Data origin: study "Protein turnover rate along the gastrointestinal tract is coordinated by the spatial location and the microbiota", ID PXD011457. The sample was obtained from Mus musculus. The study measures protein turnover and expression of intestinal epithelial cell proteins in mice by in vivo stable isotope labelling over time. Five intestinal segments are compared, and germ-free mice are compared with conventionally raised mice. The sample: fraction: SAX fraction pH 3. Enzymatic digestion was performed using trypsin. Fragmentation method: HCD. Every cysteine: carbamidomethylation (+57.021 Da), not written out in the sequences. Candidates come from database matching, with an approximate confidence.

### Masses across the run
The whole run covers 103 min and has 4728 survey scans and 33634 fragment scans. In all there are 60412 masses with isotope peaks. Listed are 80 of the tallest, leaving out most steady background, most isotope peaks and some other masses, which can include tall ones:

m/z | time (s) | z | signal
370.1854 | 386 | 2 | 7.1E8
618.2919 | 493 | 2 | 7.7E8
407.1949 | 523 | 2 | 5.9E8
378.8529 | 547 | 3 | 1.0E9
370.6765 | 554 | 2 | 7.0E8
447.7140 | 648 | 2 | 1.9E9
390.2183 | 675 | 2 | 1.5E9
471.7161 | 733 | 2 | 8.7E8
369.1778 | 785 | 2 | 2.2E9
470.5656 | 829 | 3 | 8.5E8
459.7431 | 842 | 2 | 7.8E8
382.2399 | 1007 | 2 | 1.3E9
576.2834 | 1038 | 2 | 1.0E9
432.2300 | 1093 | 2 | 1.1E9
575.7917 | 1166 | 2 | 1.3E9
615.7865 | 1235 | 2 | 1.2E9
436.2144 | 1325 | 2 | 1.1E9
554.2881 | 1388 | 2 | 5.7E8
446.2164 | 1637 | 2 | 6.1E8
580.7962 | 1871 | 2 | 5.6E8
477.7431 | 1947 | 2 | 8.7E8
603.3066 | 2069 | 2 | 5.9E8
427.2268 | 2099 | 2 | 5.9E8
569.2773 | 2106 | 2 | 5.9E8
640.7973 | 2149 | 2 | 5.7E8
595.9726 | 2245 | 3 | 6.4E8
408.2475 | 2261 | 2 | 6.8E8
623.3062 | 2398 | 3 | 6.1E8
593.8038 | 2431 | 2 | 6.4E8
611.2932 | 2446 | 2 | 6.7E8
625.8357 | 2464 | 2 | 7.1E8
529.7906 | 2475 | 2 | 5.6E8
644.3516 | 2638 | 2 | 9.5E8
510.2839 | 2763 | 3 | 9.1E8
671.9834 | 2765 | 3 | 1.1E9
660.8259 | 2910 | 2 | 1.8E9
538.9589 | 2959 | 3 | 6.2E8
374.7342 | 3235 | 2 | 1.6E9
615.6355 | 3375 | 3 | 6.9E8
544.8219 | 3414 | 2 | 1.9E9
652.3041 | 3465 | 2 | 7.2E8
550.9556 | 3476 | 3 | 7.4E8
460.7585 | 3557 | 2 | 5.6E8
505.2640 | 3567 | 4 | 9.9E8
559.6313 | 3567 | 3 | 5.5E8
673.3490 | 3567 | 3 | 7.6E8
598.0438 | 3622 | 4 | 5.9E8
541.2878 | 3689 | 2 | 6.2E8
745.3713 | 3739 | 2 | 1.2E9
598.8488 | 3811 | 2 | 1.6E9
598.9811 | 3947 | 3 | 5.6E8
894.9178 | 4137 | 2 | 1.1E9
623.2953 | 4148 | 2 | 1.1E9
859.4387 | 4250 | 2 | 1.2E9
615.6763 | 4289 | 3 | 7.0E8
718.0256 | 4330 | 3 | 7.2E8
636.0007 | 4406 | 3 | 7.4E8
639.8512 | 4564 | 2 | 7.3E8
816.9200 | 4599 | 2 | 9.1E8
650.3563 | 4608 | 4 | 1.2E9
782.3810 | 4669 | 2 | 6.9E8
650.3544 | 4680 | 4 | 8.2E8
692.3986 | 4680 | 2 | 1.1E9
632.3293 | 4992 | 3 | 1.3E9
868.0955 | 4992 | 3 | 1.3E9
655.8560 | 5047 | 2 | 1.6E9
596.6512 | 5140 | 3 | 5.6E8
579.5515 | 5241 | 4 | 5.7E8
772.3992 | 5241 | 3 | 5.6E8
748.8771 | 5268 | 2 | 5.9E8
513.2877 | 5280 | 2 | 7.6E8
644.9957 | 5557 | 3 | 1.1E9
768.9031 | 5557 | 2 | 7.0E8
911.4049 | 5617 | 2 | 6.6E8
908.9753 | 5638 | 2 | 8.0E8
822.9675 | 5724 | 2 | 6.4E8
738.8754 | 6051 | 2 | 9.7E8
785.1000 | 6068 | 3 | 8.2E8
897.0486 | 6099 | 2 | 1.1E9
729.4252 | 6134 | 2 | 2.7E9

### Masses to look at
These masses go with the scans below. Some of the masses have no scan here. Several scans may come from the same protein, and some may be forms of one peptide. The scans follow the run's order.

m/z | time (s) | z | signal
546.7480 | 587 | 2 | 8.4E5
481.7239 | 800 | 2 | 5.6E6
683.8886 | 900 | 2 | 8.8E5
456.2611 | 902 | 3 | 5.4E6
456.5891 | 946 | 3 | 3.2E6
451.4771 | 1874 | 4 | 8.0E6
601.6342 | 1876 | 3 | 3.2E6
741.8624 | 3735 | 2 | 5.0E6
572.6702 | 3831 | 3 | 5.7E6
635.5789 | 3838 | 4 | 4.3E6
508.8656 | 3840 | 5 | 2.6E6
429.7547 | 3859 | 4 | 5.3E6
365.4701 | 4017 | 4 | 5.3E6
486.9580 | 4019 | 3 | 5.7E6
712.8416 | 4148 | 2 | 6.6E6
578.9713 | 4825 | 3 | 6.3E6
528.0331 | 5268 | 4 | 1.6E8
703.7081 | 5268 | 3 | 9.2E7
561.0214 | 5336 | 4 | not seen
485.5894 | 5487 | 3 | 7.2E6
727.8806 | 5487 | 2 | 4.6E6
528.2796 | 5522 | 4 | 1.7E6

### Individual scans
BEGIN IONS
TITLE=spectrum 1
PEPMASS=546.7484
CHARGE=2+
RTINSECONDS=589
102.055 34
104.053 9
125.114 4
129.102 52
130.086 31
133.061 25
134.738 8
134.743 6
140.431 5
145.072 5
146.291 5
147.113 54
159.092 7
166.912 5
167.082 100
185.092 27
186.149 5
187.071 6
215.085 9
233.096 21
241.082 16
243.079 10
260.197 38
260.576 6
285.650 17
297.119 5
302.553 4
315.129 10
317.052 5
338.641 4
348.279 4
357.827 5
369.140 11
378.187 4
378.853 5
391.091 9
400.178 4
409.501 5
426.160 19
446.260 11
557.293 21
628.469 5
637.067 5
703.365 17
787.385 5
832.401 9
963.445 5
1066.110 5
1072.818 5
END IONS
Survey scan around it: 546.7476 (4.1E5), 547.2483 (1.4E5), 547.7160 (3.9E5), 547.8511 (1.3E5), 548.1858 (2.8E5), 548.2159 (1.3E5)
Assignment: EMEEQGEIK - 99%
Source protein: Ecotropic viral integration site 5 protein (Evi5, P97366)
Marked peaks:
y(1) 147.113
y(2) 260.197
y(4) 446.260
y(6) 703.365
y(7) 832.401
y(8) 963.445
y(1)-H2O 129.102
y(1)-NH3 130.086
y(5)-NH3 557.293
b(2)-H2O 243.079
a(1) 102.055
a(2) 233.096
int. EQG-H2O 297.119
int. EQG 315.129
imm(M) 104.053

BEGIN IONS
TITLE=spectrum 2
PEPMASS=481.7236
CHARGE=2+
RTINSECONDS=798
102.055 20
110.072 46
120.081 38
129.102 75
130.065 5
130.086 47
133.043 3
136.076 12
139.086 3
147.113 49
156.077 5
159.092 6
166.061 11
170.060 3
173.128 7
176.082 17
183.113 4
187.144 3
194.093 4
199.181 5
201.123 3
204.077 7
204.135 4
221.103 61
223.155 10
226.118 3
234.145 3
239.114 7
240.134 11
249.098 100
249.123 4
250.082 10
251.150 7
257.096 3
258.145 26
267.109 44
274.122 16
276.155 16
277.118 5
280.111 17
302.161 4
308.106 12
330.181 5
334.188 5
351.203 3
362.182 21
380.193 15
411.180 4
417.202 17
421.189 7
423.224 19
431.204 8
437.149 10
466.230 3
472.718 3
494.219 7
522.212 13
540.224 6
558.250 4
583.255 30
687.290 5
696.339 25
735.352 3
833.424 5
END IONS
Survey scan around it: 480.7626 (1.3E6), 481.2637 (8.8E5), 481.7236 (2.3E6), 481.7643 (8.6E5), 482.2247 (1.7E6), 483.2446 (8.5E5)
Assignment: EHICFEK - 99%
Source protein: Oxidoreductase NAD-binding domain-containing protein 1 (Oxnad1, Q8VE38)
Marked peaks:
y(1) 147.113
y(2) 276.155
y(3) 423.224
y(4) 583.255
y(5) 696.339
y(6)^2+ 417.202
b(2) 267.109
b(3) 380.193
b(4) 540.224
b(5) 687.290
y(1)-H2O 129.102
y(1)-NH3 130.086
y(2)-H2O 258.145
b(2)-H2O 249.098
b(3)-H2O 362.182
b(4)-H2O 522.212
a(1) 102.055
a(2) 239.114
precursor-H2O^2+ 472.718
int. HI-CO 223.155
int. FE-CO 249.123
int. HI 251.150
int. IC 274.122
int. FE 277.118
int. CF-CO 280.111
int. CF 308.106
int. HIC 411.180
int. ICF 421.189
int. CFE 437.149
int. HICF 558.250
imm(H) 110.072
imm(F) 120.081
imm(C(cam)) 133.043

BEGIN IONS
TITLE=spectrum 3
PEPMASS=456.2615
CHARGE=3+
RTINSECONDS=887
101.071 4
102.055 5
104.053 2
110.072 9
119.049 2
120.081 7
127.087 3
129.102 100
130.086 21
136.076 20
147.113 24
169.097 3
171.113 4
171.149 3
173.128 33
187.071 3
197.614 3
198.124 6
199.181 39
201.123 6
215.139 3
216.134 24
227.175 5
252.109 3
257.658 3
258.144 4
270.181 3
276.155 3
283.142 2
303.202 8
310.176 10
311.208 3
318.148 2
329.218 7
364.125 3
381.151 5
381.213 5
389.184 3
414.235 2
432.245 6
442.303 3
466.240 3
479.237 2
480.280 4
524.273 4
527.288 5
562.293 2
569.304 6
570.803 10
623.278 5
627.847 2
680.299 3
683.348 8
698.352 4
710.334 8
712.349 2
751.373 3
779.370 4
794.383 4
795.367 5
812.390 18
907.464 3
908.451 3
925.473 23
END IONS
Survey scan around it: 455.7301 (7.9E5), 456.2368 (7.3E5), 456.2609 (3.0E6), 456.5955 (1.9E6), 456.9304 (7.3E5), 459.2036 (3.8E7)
Assignment: IISKIENHEGVK - 99%
Source protein: Pyruvate kinase PKLR (Pklr, P53657)
Marked peaks:
y(1) 147.113
y(3) 303.202
y(4) 432.245
y(5) 569.304
y(6) 683.348
y(7) 812.390
y(8) 925.473
y(9)^2+ 527.288
y(10)^2+ 570.803
b(2) 227.175
b(4) 442.303
y(1)-H2O 129.102
y(1)-NH3 130.086
y(4)-H2O 414.235
y(7)-H2O 794.383
y(7)-NH3 795.367
y(8)-H2O 907.464
y(8)-NH3 908.451
y(10)-NH3^2+ 562.293
b(9)-NH3^2+ 524.273
a(2) 199.181
int. ISK-H2O 311.208
int. ISK 329.218
int. ENH 381.151
imm(E) 102.055
imm(H) 110.072

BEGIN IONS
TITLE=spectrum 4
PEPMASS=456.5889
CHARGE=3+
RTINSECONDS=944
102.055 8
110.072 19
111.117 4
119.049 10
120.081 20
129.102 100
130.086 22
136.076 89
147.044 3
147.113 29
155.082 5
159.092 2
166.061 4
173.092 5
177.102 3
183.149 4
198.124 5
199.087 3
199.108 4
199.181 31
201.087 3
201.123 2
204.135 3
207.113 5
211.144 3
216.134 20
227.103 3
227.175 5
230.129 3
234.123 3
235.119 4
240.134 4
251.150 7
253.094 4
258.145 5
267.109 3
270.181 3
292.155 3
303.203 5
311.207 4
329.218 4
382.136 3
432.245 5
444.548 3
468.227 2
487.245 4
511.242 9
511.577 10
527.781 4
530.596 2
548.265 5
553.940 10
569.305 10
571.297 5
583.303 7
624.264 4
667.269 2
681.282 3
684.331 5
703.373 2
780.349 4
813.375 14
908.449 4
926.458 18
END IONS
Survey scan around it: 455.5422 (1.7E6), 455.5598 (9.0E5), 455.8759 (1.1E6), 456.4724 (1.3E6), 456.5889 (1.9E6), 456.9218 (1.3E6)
Relative to scan 3, this peptide measures about 0.98 Da heavier. Recurring here: scan 3's b(2), y(1), y(3), y(4) and y(5). Shifted by that mass, divided by the ion's charge: that scan's y(6) to 684.331, y(7) to 813.375, y(8) to 926.458, y(9)^2+ to 527.781, y(10)^2+ to 571.297.
Assignment: IISKIEN(deam)HEGVK - 99%
Source protein: Pyruvate kinase PKLR (Pklr, P53657)
Marked peaks:
y(1) 147.113
y(3) 303.203
y(4) 432.245
y(5) 569.305
y(6) 684.331
y(7) 813.375
y(8) 926.458
y(9)^2+ 527.781
y(10)^2+ 571.297
b(2) 227.175
y(1)-H2O 129.102
y(1)-NH3 130.086
y(8)-H2O 908.449
a(2) 199.181
int. ISK-H2O 311.207
int. ISK 329.218
int. EN(deam)H 382.136
imm(E) 102.055
imm(H) 110.072

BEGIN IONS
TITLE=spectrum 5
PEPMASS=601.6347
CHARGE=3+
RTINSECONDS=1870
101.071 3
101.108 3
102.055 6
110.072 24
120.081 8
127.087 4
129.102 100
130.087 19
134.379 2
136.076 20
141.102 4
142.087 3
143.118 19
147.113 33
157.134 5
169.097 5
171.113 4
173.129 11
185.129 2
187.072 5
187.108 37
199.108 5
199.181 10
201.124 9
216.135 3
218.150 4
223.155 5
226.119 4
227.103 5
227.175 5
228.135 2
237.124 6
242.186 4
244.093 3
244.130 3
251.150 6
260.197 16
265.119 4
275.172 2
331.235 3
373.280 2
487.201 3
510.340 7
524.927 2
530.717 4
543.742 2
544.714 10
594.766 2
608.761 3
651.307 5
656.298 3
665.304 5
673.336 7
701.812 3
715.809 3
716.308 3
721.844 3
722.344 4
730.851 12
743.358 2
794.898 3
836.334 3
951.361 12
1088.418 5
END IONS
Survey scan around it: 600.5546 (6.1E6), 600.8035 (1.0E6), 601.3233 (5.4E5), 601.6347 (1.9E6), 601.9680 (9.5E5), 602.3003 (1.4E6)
Assignment: DVKN(deam)GECFRADHLLK - 98%
Source protein: Glycine--tRNA ligase (Gars1, Q9CZD3)
Marked peaks:
y(1) 147.113
y(2) 260.197
y(3) 373.280
y(4) 510.340
y(11)^2+ 673.336
y(12)^2+ 730.851
y(13)^2+ 794.898
b(12)^2+ 715.809
y(1)-H2O 129.102
y(1)-NH3 130.087
y(2)-H2O 242.186
y(12)-H2O^2+ 721.844
y(12)-NH3^2+ 722.344
a(2) 187.108
imm(K) 101.108
imm(E) 102.055
imm(H) 110.072
imm(F) 120.081
b(12)^2+ 13C 716.308

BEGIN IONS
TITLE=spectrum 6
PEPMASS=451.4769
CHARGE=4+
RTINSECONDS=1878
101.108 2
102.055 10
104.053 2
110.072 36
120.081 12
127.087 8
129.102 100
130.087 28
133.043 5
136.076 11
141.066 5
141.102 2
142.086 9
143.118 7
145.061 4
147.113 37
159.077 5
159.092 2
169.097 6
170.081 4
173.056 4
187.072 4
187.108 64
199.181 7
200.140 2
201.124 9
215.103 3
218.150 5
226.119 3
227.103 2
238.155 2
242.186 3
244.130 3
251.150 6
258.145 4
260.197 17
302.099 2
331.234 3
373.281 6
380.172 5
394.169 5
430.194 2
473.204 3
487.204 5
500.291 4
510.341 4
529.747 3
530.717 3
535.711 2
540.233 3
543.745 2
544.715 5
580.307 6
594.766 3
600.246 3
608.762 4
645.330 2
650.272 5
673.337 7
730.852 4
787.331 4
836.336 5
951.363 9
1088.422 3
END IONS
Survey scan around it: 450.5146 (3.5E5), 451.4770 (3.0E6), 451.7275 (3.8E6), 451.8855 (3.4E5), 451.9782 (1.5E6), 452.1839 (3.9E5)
Same neutral mass as scan 5, in a different charge state and at about the same time. Shared peaks include that scan's y(1), y(2), y(3), y(4), y(11)^2+ and y(12)^2+.
Assignment: DVKN(deam)GECFRADHLLK - 98%
Source protein: Glycine--tRNA ligase (Gars1, Q9CZD3)
Marked peaks:
y(1) 147.113
y(2) 260.197
y(3) 373.281
y(4) 510.341
y(8)^2+ 500.291
y(9)^2+ 580.307
y(11)^2+ 673.337
y(12)^2+ 730.852
b(2) 215.103
y(1)-H2O 129.102
y(1)-NH3 130.087
y(2)-H2O 242.186
a(2) 187.108
int. N(deam)G-CO 145.061
int. GE-CO 159.077
int. N(deam)G 173.056
int. GE 187.072
int. KN(deam) 244.130
int. HL 251.150
int. N(deam)GE 302.099
int. KN(deam)GE 430.194
imm(K) 101.108
imm(E) 102.055
imm(H) 110.072
imm(F) 120.081
imm(C(cam)) 133.043

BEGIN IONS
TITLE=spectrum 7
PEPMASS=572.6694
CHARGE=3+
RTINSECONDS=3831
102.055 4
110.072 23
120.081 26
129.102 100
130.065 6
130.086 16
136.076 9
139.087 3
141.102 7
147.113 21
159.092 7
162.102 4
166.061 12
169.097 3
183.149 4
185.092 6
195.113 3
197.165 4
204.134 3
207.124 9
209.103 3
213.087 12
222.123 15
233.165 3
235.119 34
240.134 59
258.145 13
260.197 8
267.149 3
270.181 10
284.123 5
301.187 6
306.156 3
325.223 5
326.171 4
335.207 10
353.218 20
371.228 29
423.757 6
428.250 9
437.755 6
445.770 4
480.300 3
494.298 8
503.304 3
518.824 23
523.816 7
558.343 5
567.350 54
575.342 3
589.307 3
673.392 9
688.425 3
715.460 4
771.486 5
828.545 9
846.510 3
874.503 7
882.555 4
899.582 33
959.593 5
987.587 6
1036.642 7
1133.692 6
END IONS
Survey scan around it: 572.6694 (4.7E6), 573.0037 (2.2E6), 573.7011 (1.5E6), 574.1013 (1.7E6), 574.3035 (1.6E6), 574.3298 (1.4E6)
Assignment: EKIPDPHALRLWLK - 99%
Source protein: Oxaloacetate tautomerase FAHD1, mitochondrial (Fahd1, Q8R0F8)
Marked peaks:
y(1) 147.113
y(2) 260.197
y(5) 715.460
y(6) 828.545
y(7) 899.582
y(8) 1036.642
y(8)^2+ 518.824
y(9) 1133.692
y(9)^2+ 567.350
y(11)^2+ 673.392
b(2) 258.145
b(3) 371.228
y(1)-H2O 129.102
y(1)-NH3 130.086
y(7)-NH3 882.555
b(2)-H2O 240.134
b(3)-H2O 353.218
a(1) 102.055
int. PD-CO 185.092
int. PH-CO 207.124
int. HA 209.103
int. PD 213.087
int. PH 235.119
int. PHA 306.156
int. IPD 326.171
int. PHALR 575.342
int. PHALRL 688.425
imm(H) 110.072
imm(W) 159.092

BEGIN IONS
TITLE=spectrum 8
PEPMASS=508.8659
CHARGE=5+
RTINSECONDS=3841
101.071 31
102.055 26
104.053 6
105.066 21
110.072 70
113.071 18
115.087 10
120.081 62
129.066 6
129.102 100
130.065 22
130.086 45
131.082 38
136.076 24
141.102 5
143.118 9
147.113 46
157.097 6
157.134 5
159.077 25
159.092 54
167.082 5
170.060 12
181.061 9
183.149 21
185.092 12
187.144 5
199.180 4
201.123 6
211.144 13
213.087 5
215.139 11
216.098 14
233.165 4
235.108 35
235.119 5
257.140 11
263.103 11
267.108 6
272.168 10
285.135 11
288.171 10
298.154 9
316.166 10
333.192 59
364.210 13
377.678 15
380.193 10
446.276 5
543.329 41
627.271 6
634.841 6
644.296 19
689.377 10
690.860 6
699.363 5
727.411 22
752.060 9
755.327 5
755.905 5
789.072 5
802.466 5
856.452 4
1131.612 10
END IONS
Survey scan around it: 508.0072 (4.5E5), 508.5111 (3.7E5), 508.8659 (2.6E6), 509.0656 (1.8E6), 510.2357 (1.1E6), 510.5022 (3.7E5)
Assignment: ASQTREEQVLEHFKEPSPIWK as its M+1 isotope - 99%
Source protein: Glutamine-dependent NAD(+) synthetase (Nadsyn1, Q711T7)
Marked peaks:
y(1) 147.113
y(2) 333.192
y(3) 446.276
y(4) 543.329
y(4)^2+ 272.168
y(6) 727.411
y(6)^2+ 364.210
y(7) 856.452
y(9) 1131.612
y(10)^2+ 634.841
y(11)^2+ 699.363
y(12)^2+ 755.905
b(2) 159.077
y(1)-H2O 129.102
y(1)-NH3 130.086
y(2)-NH3 316.166
a(2) 131.082
int. PS-CO 157.097
int. PS-H2O 167.082
int. PI-CO 183.149
int. PS 185.092
int. PI 211.144
int. SQ 216.098
int. HF-CO 257.140
int. EH 267.108
int. HF 285.135
int. LEH 380.193
imm(Q) 101.071
imm(E) 102.055
imm(H) 110.072
imm(F) 120.081
imm(W) 159.092

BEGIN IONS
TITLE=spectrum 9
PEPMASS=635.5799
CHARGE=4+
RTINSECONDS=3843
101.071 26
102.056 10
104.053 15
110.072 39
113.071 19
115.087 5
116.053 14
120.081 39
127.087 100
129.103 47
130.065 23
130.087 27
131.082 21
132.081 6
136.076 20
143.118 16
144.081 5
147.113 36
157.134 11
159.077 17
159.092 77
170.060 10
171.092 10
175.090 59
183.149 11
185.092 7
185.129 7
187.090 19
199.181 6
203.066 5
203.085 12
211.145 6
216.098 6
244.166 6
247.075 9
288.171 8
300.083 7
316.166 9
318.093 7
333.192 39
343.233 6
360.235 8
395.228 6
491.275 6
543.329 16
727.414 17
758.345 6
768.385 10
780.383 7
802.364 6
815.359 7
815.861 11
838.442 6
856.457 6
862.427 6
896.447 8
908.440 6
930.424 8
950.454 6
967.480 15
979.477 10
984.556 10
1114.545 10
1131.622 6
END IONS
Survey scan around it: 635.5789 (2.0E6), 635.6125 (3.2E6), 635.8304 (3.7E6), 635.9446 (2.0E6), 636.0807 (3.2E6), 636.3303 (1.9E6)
Assignment: ASQTREEQVLEHFKEPSPIWK - 99%
Source protein: Glutamine-dependent NAD(+) synthetase (Nadsyn1, Q711T7)
Marked peaks:
y(1) 147.113
y(2) 333.192
y(4) 543.329
y(6) 727.414
y(7) 856.457
y(8) 984.556
y(9) 1131.622
b(2) 159.077
b(7) 802.364
b(8) 930.424
y(1)-H2O 129.103
y(1)-NH3 130.087
y(2)-NH3 316.166
y(7)-H2O 838.442
a(2) 131.082
int. PSPI 395.228
imm(Q) 101.071
imm(E) 102.056
imm(H) 110.072
imm(F) 120.081
imm(W) 159.092

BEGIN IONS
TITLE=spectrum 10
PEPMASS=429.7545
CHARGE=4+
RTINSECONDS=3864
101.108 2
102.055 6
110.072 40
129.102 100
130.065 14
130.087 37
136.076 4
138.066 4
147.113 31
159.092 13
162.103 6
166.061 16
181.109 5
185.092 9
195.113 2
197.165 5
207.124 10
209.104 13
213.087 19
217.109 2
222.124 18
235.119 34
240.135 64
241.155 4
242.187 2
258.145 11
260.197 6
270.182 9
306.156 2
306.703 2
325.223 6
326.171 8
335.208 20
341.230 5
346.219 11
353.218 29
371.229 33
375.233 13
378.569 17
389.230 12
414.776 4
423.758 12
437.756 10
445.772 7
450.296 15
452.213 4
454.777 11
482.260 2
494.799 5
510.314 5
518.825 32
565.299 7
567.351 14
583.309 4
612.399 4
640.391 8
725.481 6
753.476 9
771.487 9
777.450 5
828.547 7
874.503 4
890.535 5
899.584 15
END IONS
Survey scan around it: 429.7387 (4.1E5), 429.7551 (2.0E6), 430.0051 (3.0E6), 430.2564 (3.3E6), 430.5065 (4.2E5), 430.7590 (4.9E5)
Same neutral mass as scan 7, at another charge. The peaks in common include that scan's b(2), b(3), y(1), y(2), y(6), y(7), y(8)^2+ and y(9)^2+.
Assignment: EKIPDPHALRLWLK - 99%
Source protein: Oxaloacetate tautomerase FAHD1, mitochondrial (Fahd1, Q8R0F8)
Marked peaks:
y(1) 147.113
y(2) 260.197
y(6) 828.547
y(6)^2+ 414.776
y(7) 899.584
y(7)^2+ 450.296
y(8)^2+ 518.825
y(8)^3+ 346.219
y(9)^2+ 567.351
y(9)^3+ 378.569
b(2) 258.145
b(3) 371.229
b(5) 583.309
y(1)-H2O 129.102
y(1)-NH3 130.087
y(2)-H2O 242.187
y(8)-NH3^2+ 510.314
b(2)-H2O 240.135
b(3)-H2O 353.218
b(5)-H2O 565.299
a(1) 102.055
int. HA-CO 181.109
int. PD-CO 185.092
int. PH-CO 207.124
int. HA 209.104
int. PD 213.087
int. PH 235.119
int. PHA 306.156
int. IPD 326.171
int. ALR 341.230
imm(K) 101.108
imm(H) 110.072
imm(W) 159.092

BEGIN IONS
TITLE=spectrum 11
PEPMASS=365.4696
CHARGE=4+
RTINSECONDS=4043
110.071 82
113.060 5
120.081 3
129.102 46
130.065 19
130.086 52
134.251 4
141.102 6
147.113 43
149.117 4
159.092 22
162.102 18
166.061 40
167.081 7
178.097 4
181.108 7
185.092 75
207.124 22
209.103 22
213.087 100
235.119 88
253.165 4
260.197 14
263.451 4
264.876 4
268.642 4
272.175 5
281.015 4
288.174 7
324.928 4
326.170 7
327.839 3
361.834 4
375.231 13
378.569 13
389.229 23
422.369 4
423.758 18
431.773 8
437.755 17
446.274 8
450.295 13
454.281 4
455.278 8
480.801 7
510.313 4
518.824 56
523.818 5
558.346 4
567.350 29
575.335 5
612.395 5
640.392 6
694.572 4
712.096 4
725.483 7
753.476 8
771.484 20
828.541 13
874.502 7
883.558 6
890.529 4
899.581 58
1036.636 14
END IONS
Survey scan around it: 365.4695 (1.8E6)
Compared with scan 7, the neutral mass is about 257.14 Da lighter. Recurring here: that scan's y(1), y(2), y(6), y(7), y(8), y(8)^2+ and y(9)^2+.
Assignment: IPDPHALRLWLK - 99%
Source protein: Oxaloacetate tautomerase FAHD1, mitochondrial (Fahd1, Q8R0F8)
Marked peaks:
y(1) 147.113
y(2) 260.197
y(3) 446.274
y(6) 828.541
y(7) 899.581
y(7)^2+ 450.295
y(8) 1036.636
y(8)^2+ 518.824
y(9)^2+ 567.350
y(9)^3+ 378.569
b(3) 326.170
y(1)-H2O 129.102
y(1)-NH3 130.086
y(8)-NH3^2+ 510.313
imm(H) 110.071
imm(W) 159.092

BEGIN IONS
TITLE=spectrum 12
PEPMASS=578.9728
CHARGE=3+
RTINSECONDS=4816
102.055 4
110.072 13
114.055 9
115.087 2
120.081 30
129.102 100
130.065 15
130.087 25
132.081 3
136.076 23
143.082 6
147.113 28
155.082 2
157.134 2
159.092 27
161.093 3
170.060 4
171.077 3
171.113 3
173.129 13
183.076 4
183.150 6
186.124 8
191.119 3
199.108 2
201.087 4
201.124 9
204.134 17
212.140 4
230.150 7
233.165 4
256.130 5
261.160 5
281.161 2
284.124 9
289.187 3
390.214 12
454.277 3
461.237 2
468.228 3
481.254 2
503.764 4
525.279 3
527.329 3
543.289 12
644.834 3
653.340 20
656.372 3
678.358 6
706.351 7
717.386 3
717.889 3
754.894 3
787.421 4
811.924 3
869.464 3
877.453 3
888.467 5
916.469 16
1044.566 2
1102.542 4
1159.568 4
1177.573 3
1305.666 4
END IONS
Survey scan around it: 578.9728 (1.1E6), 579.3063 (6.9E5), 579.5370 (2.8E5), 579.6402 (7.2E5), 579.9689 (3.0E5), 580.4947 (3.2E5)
Assignment: (ac)-ASTKPLSRFWEWGK - 99%
Source protein: Oxaloacetate tautomerase FAHD1, mitochondrial (Fahd1, Q8R0F8)
Marked peaks:
y(1) 147.113
y(2) 204.134
y(3) 390.214
y(10) 1305.666
y(10)^2+ 653.340
y(11)^2+ 717.386
b(1) 114.055
b(2) 201.087
y(1)-H2O 129.102
y(1)-NH3 130.087
y(2)-H2O 186.124
y(10)-NH3^2+ 644.834
b(2)-H2O 183.076
b(3)-H2O 284.124
int. PLSR 454.277
int. PLSRFW 787.421
imm(E) 102.055
imm(F) 120.081
imm(W) 159.092
y(11)^2+ 13C 717.889

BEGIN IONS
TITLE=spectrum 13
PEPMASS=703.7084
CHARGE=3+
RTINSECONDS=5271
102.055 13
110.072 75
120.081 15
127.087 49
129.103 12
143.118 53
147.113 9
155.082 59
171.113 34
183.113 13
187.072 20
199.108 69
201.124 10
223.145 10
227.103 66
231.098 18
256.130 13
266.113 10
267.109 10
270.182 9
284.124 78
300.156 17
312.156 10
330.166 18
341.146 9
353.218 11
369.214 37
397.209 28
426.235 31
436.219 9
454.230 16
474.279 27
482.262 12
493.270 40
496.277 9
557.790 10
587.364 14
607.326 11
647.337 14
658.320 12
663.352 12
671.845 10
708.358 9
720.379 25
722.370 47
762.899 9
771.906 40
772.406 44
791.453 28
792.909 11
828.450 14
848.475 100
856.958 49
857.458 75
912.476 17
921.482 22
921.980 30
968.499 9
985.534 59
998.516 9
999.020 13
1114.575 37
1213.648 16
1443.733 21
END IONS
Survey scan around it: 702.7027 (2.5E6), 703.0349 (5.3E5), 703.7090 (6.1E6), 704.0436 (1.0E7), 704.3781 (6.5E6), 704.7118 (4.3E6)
Assignment: IGPEGLVTEVEHGGFLGNRK - 99%
Source protein: Pyruvate kinase PKLR (Pklr, P53657)
Marked peaks:
y(1) 147.113
y(4) 474.279
y(5) 587.364
y(7) 791.453
y(8) 848.475
y(9) 985.534
y(9)^2+ 493.270
y(10) 1114.575
y(10)^2+ 557.790
y(11) 1213.648
y(11)^2+ 607.326
y(12)^2+ 671.845
y(13) 1443.733
y(13)^2+ 722.370
y(14)^2+ 771.906
y(15)^2+ 828.450
y(16)^2+ 856.958
y(17)^2+ 921.482
y(19)^2+ 998.516
b(2) 171.113
b(4) 397.209
b(5) 454.230
y(1)-H2O 129.103
y(9)-NH3 968.499
y(14)-H2O^2+ 762.899
y(17)-H2O^2+ 912.476
b(5)-H2O 436.219
a(2) 143.118
a(4) 369.214
a(5) 426.235
int. GP-CO 127.087
int. GP 155.082
int. VT-H2O 183.113
int. EG 187.072
int. PE-CO 199.108
int. VT 201.124
int. PE 227.103
int. TE 231.098
int. GPE-H2O 266.113
int. EH 267.109
int. GLV 270.182
int. GPE 284.124
int. EGL 300.156
int. VTE-H2O 312.156
int. VTE 330.166
int. GPEG 341.146
int. PEGLV 496.277
imm(E) 102.055
imm(H) 110.072
imm(F) 120.081
y(14)^2+ 13C 772.406
y(16)^2+ 13C 857.458
y(17)^2+ 13C 921.980
y(19)^2+ 13C 999.020

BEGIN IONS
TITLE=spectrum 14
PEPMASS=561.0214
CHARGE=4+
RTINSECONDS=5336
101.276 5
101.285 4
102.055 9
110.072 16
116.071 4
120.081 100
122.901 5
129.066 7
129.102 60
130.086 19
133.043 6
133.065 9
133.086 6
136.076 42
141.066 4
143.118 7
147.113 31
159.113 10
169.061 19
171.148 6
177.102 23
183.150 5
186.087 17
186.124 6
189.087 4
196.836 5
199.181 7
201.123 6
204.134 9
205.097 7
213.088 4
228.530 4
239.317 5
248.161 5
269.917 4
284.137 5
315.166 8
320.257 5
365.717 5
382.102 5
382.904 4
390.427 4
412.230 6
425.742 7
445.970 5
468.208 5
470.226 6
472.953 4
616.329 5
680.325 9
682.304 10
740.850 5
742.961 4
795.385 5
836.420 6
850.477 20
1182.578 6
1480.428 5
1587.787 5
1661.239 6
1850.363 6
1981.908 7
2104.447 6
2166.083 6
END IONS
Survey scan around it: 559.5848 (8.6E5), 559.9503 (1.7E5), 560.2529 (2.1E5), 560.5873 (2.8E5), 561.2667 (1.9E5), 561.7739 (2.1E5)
Assignment: not identified

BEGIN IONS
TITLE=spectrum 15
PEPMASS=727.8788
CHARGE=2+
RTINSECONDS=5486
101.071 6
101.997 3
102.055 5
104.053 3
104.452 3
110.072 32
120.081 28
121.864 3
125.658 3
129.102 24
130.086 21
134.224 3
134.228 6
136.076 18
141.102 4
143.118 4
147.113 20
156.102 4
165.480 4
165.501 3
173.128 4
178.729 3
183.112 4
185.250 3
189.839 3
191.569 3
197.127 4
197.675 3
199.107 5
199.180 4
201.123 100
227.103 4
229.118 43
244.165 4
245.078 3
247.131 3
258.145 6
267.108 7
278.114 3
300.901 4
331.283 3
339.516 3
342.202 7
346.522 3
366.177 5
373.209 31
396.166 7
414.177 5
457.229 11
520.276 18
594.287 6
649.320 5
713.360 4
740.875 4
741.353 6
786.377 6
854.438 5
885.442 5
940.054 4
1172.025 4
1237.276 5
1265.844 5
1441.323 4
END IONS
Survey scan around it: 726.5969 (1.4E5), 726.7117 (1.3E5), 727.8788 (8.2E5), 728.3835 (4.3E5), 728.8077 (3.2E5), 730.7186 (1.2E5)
Assignment: DILDLVHEFPEK - 99%
Source protein: Oxidoreductase NAD-binding domain-containing protein 1 (Oxnad1, Q8VE38)
Marked peaks:
y(1) 147.113
y(3) 373.209
y(4) 520.276
y(5) 649.320
y(6) 786.377
y(7) 885.442
b(2) 229.118
b(3) 342.202
b(4) 457.229
y(1)-H2O 129.102
y(1)-NH3 130.086
y(2)-H2O 258.145
a(2) 201.123
int. PE-CO 199.107
int. PE 227.103
int. HE 267.108
int. VHE 366.177
int. HEF-H2O 396.166
int. HEF 414.177
imm(E) 102.055
imm(H) 110.072
imm(F) 120.081

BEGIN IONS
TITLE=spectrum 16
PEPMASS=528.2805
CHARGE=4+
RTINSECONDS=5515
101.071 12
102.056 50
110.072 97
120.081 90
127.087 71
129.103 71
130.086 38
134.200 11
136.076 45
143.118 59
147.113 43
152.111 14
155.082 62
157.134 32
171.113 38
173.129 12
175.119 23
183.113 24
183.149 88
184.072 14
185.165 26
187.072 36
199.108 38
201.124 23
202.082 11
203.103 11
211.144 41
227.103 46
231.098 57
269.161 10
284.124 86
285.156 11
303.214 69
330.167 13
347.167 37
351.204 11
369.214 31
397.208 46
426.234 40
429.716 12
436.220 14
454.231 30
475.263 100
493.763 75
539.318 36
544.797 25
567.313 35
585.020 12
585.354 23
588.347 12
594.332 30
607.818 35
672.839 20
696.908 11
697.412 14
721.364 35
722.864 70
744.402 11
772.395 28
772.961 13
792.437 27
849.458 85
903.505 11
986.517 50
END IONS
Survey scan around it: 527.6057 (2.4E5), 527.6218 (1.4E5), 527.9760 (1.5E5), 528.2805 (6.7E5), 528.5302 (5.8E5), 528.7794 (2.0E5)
Relative to scan 13, this peptide measures about 0.99 Da heavier. The peaks in common include that scan's b(2), b(4), b(5) and y(1). Moved by the same mass: scan 13's y(4) to 475.263, y(5) to 588.347, y(7) to 792.437, y(8) to 849.458, y(9) to 986.517.
Assignment: IGPEGLVTEVEHGGFLGN(deam)RK - 95%
Source protein: Pyruvate kinase PKLR (Pklr, P53657)
Marked peaks:
y(1) 147.113
y(2) 303.214
y(2)^2+ 152.111
y(4) 475.263
y(5) 588.347
y(7) 792.437
y(8) 849.458
y(9) 986.517
y(9)^2+ 493.763
y(11)^2+ 607.818
y(13)^2+ 722.864
y(14)^2+ 772.395
b(2) 171.113
b(4) 397.208
b(5) 454.231
b(6) 567.313
y(1)-H2O 129.103
y(1)-NH3 130.086
b(5)-H2O 436.220
a(2) 143.118
a(4) 369.214
a(5) 426.234
a(6) 539.318
int. GP-CO 127.087
int. GP 155.082
int. VT-CO 173.129
int. VT-H2O 183.113
int. EG 187.072
int. PE-CO 199.108
int. VT 201.124
int. TE-CO 203.103
int. PE 227.103
int. TE 231.098
int. GPE 284.124
int. VTE 330.167
imm(E) 102.056
imm(H) 110.072
imm(F) 120.081

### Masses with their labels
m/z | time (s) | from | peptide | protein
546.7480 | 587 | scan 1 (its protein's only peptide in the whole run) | EMEEQGEIK | Evi5 (rests on one peptide)
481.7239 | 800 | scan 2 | EHICFEK | Oxnad1
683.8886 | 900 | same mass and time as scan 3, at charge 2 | IISKIENHEGVK | Pklr
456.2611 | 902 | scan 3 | IISKIENHEGVK | Pklr
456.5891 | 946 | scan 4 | IISKIEN(deam)HEGVK | Pklr
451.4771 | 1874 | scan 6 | DVKN(deam)GECFRADHLLK | Gars1
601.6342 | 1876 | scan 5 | DVKN(deam)GECFRADHLLK | Gars1
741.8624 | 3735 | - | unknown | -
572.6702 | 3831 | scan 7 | EKIPDPHALRLWLK | Fahd1
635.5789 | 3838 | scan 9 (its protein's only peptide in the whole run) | ASQTREEQVLEHFKEPSPIWK | Nadsyn1 (rests on one peptide)
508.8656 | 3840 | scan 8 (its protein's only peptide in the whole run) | ASQTREEQVLEHFKEPSPIWK as its M+1 isotope | Nadsyn1 (rests on one peptide)
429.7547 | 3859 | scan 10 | EKIPDPHALRLWLK | Fahd1
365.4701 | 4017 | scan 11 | IPDPHALRLWLK | Fahd1
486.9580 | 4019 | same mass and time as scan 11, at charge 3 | IPDPHALRLWLK | Fahd1
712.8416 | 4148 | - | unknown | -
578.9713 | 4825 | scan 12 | (ac)-ASTKPLSRFWEWGK | Fahd1
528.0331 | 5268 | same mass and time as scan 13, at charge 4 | IGPEGLVTEVEHGGFLGNRK | Pklr
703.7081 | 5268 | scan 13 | IGPEGLVTEVEHGGFLGNRK | Pklr
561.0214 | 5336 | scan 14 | unknown | -
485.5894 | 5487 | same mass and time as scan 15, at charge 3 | DILDLVHEFPEK | Oxnad1
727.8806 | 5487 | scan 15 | DILDLVHEFPEK | Oxnad1
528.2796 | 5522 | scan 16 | IGPEGLVTEVEHGGFLGN(deam)RK | Pklr

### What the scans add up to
- Scans 2 and 15: 2 peptides of Oxidoreductase NAD-binding domain-containing protein 1 (Oxnad1, Q8VE38). These scans cover residues 226-237 and 303-309 of its 311 residues.
- Scans 3, 4, 13 and 16: 2 peptides of Pyruvate kinase PKLR (Pklr, P53657). These scans cover residues 231-250 and 310-321 of its 574 residues.
- Scans 7, 10, 11 and 12: 3 peptides of Oxaloacetate tautomerase FAHD1, mitochondrial (Fahd1, Q8R0F8). These scans cover residues 2-15 and 135-148 of its 221 residues.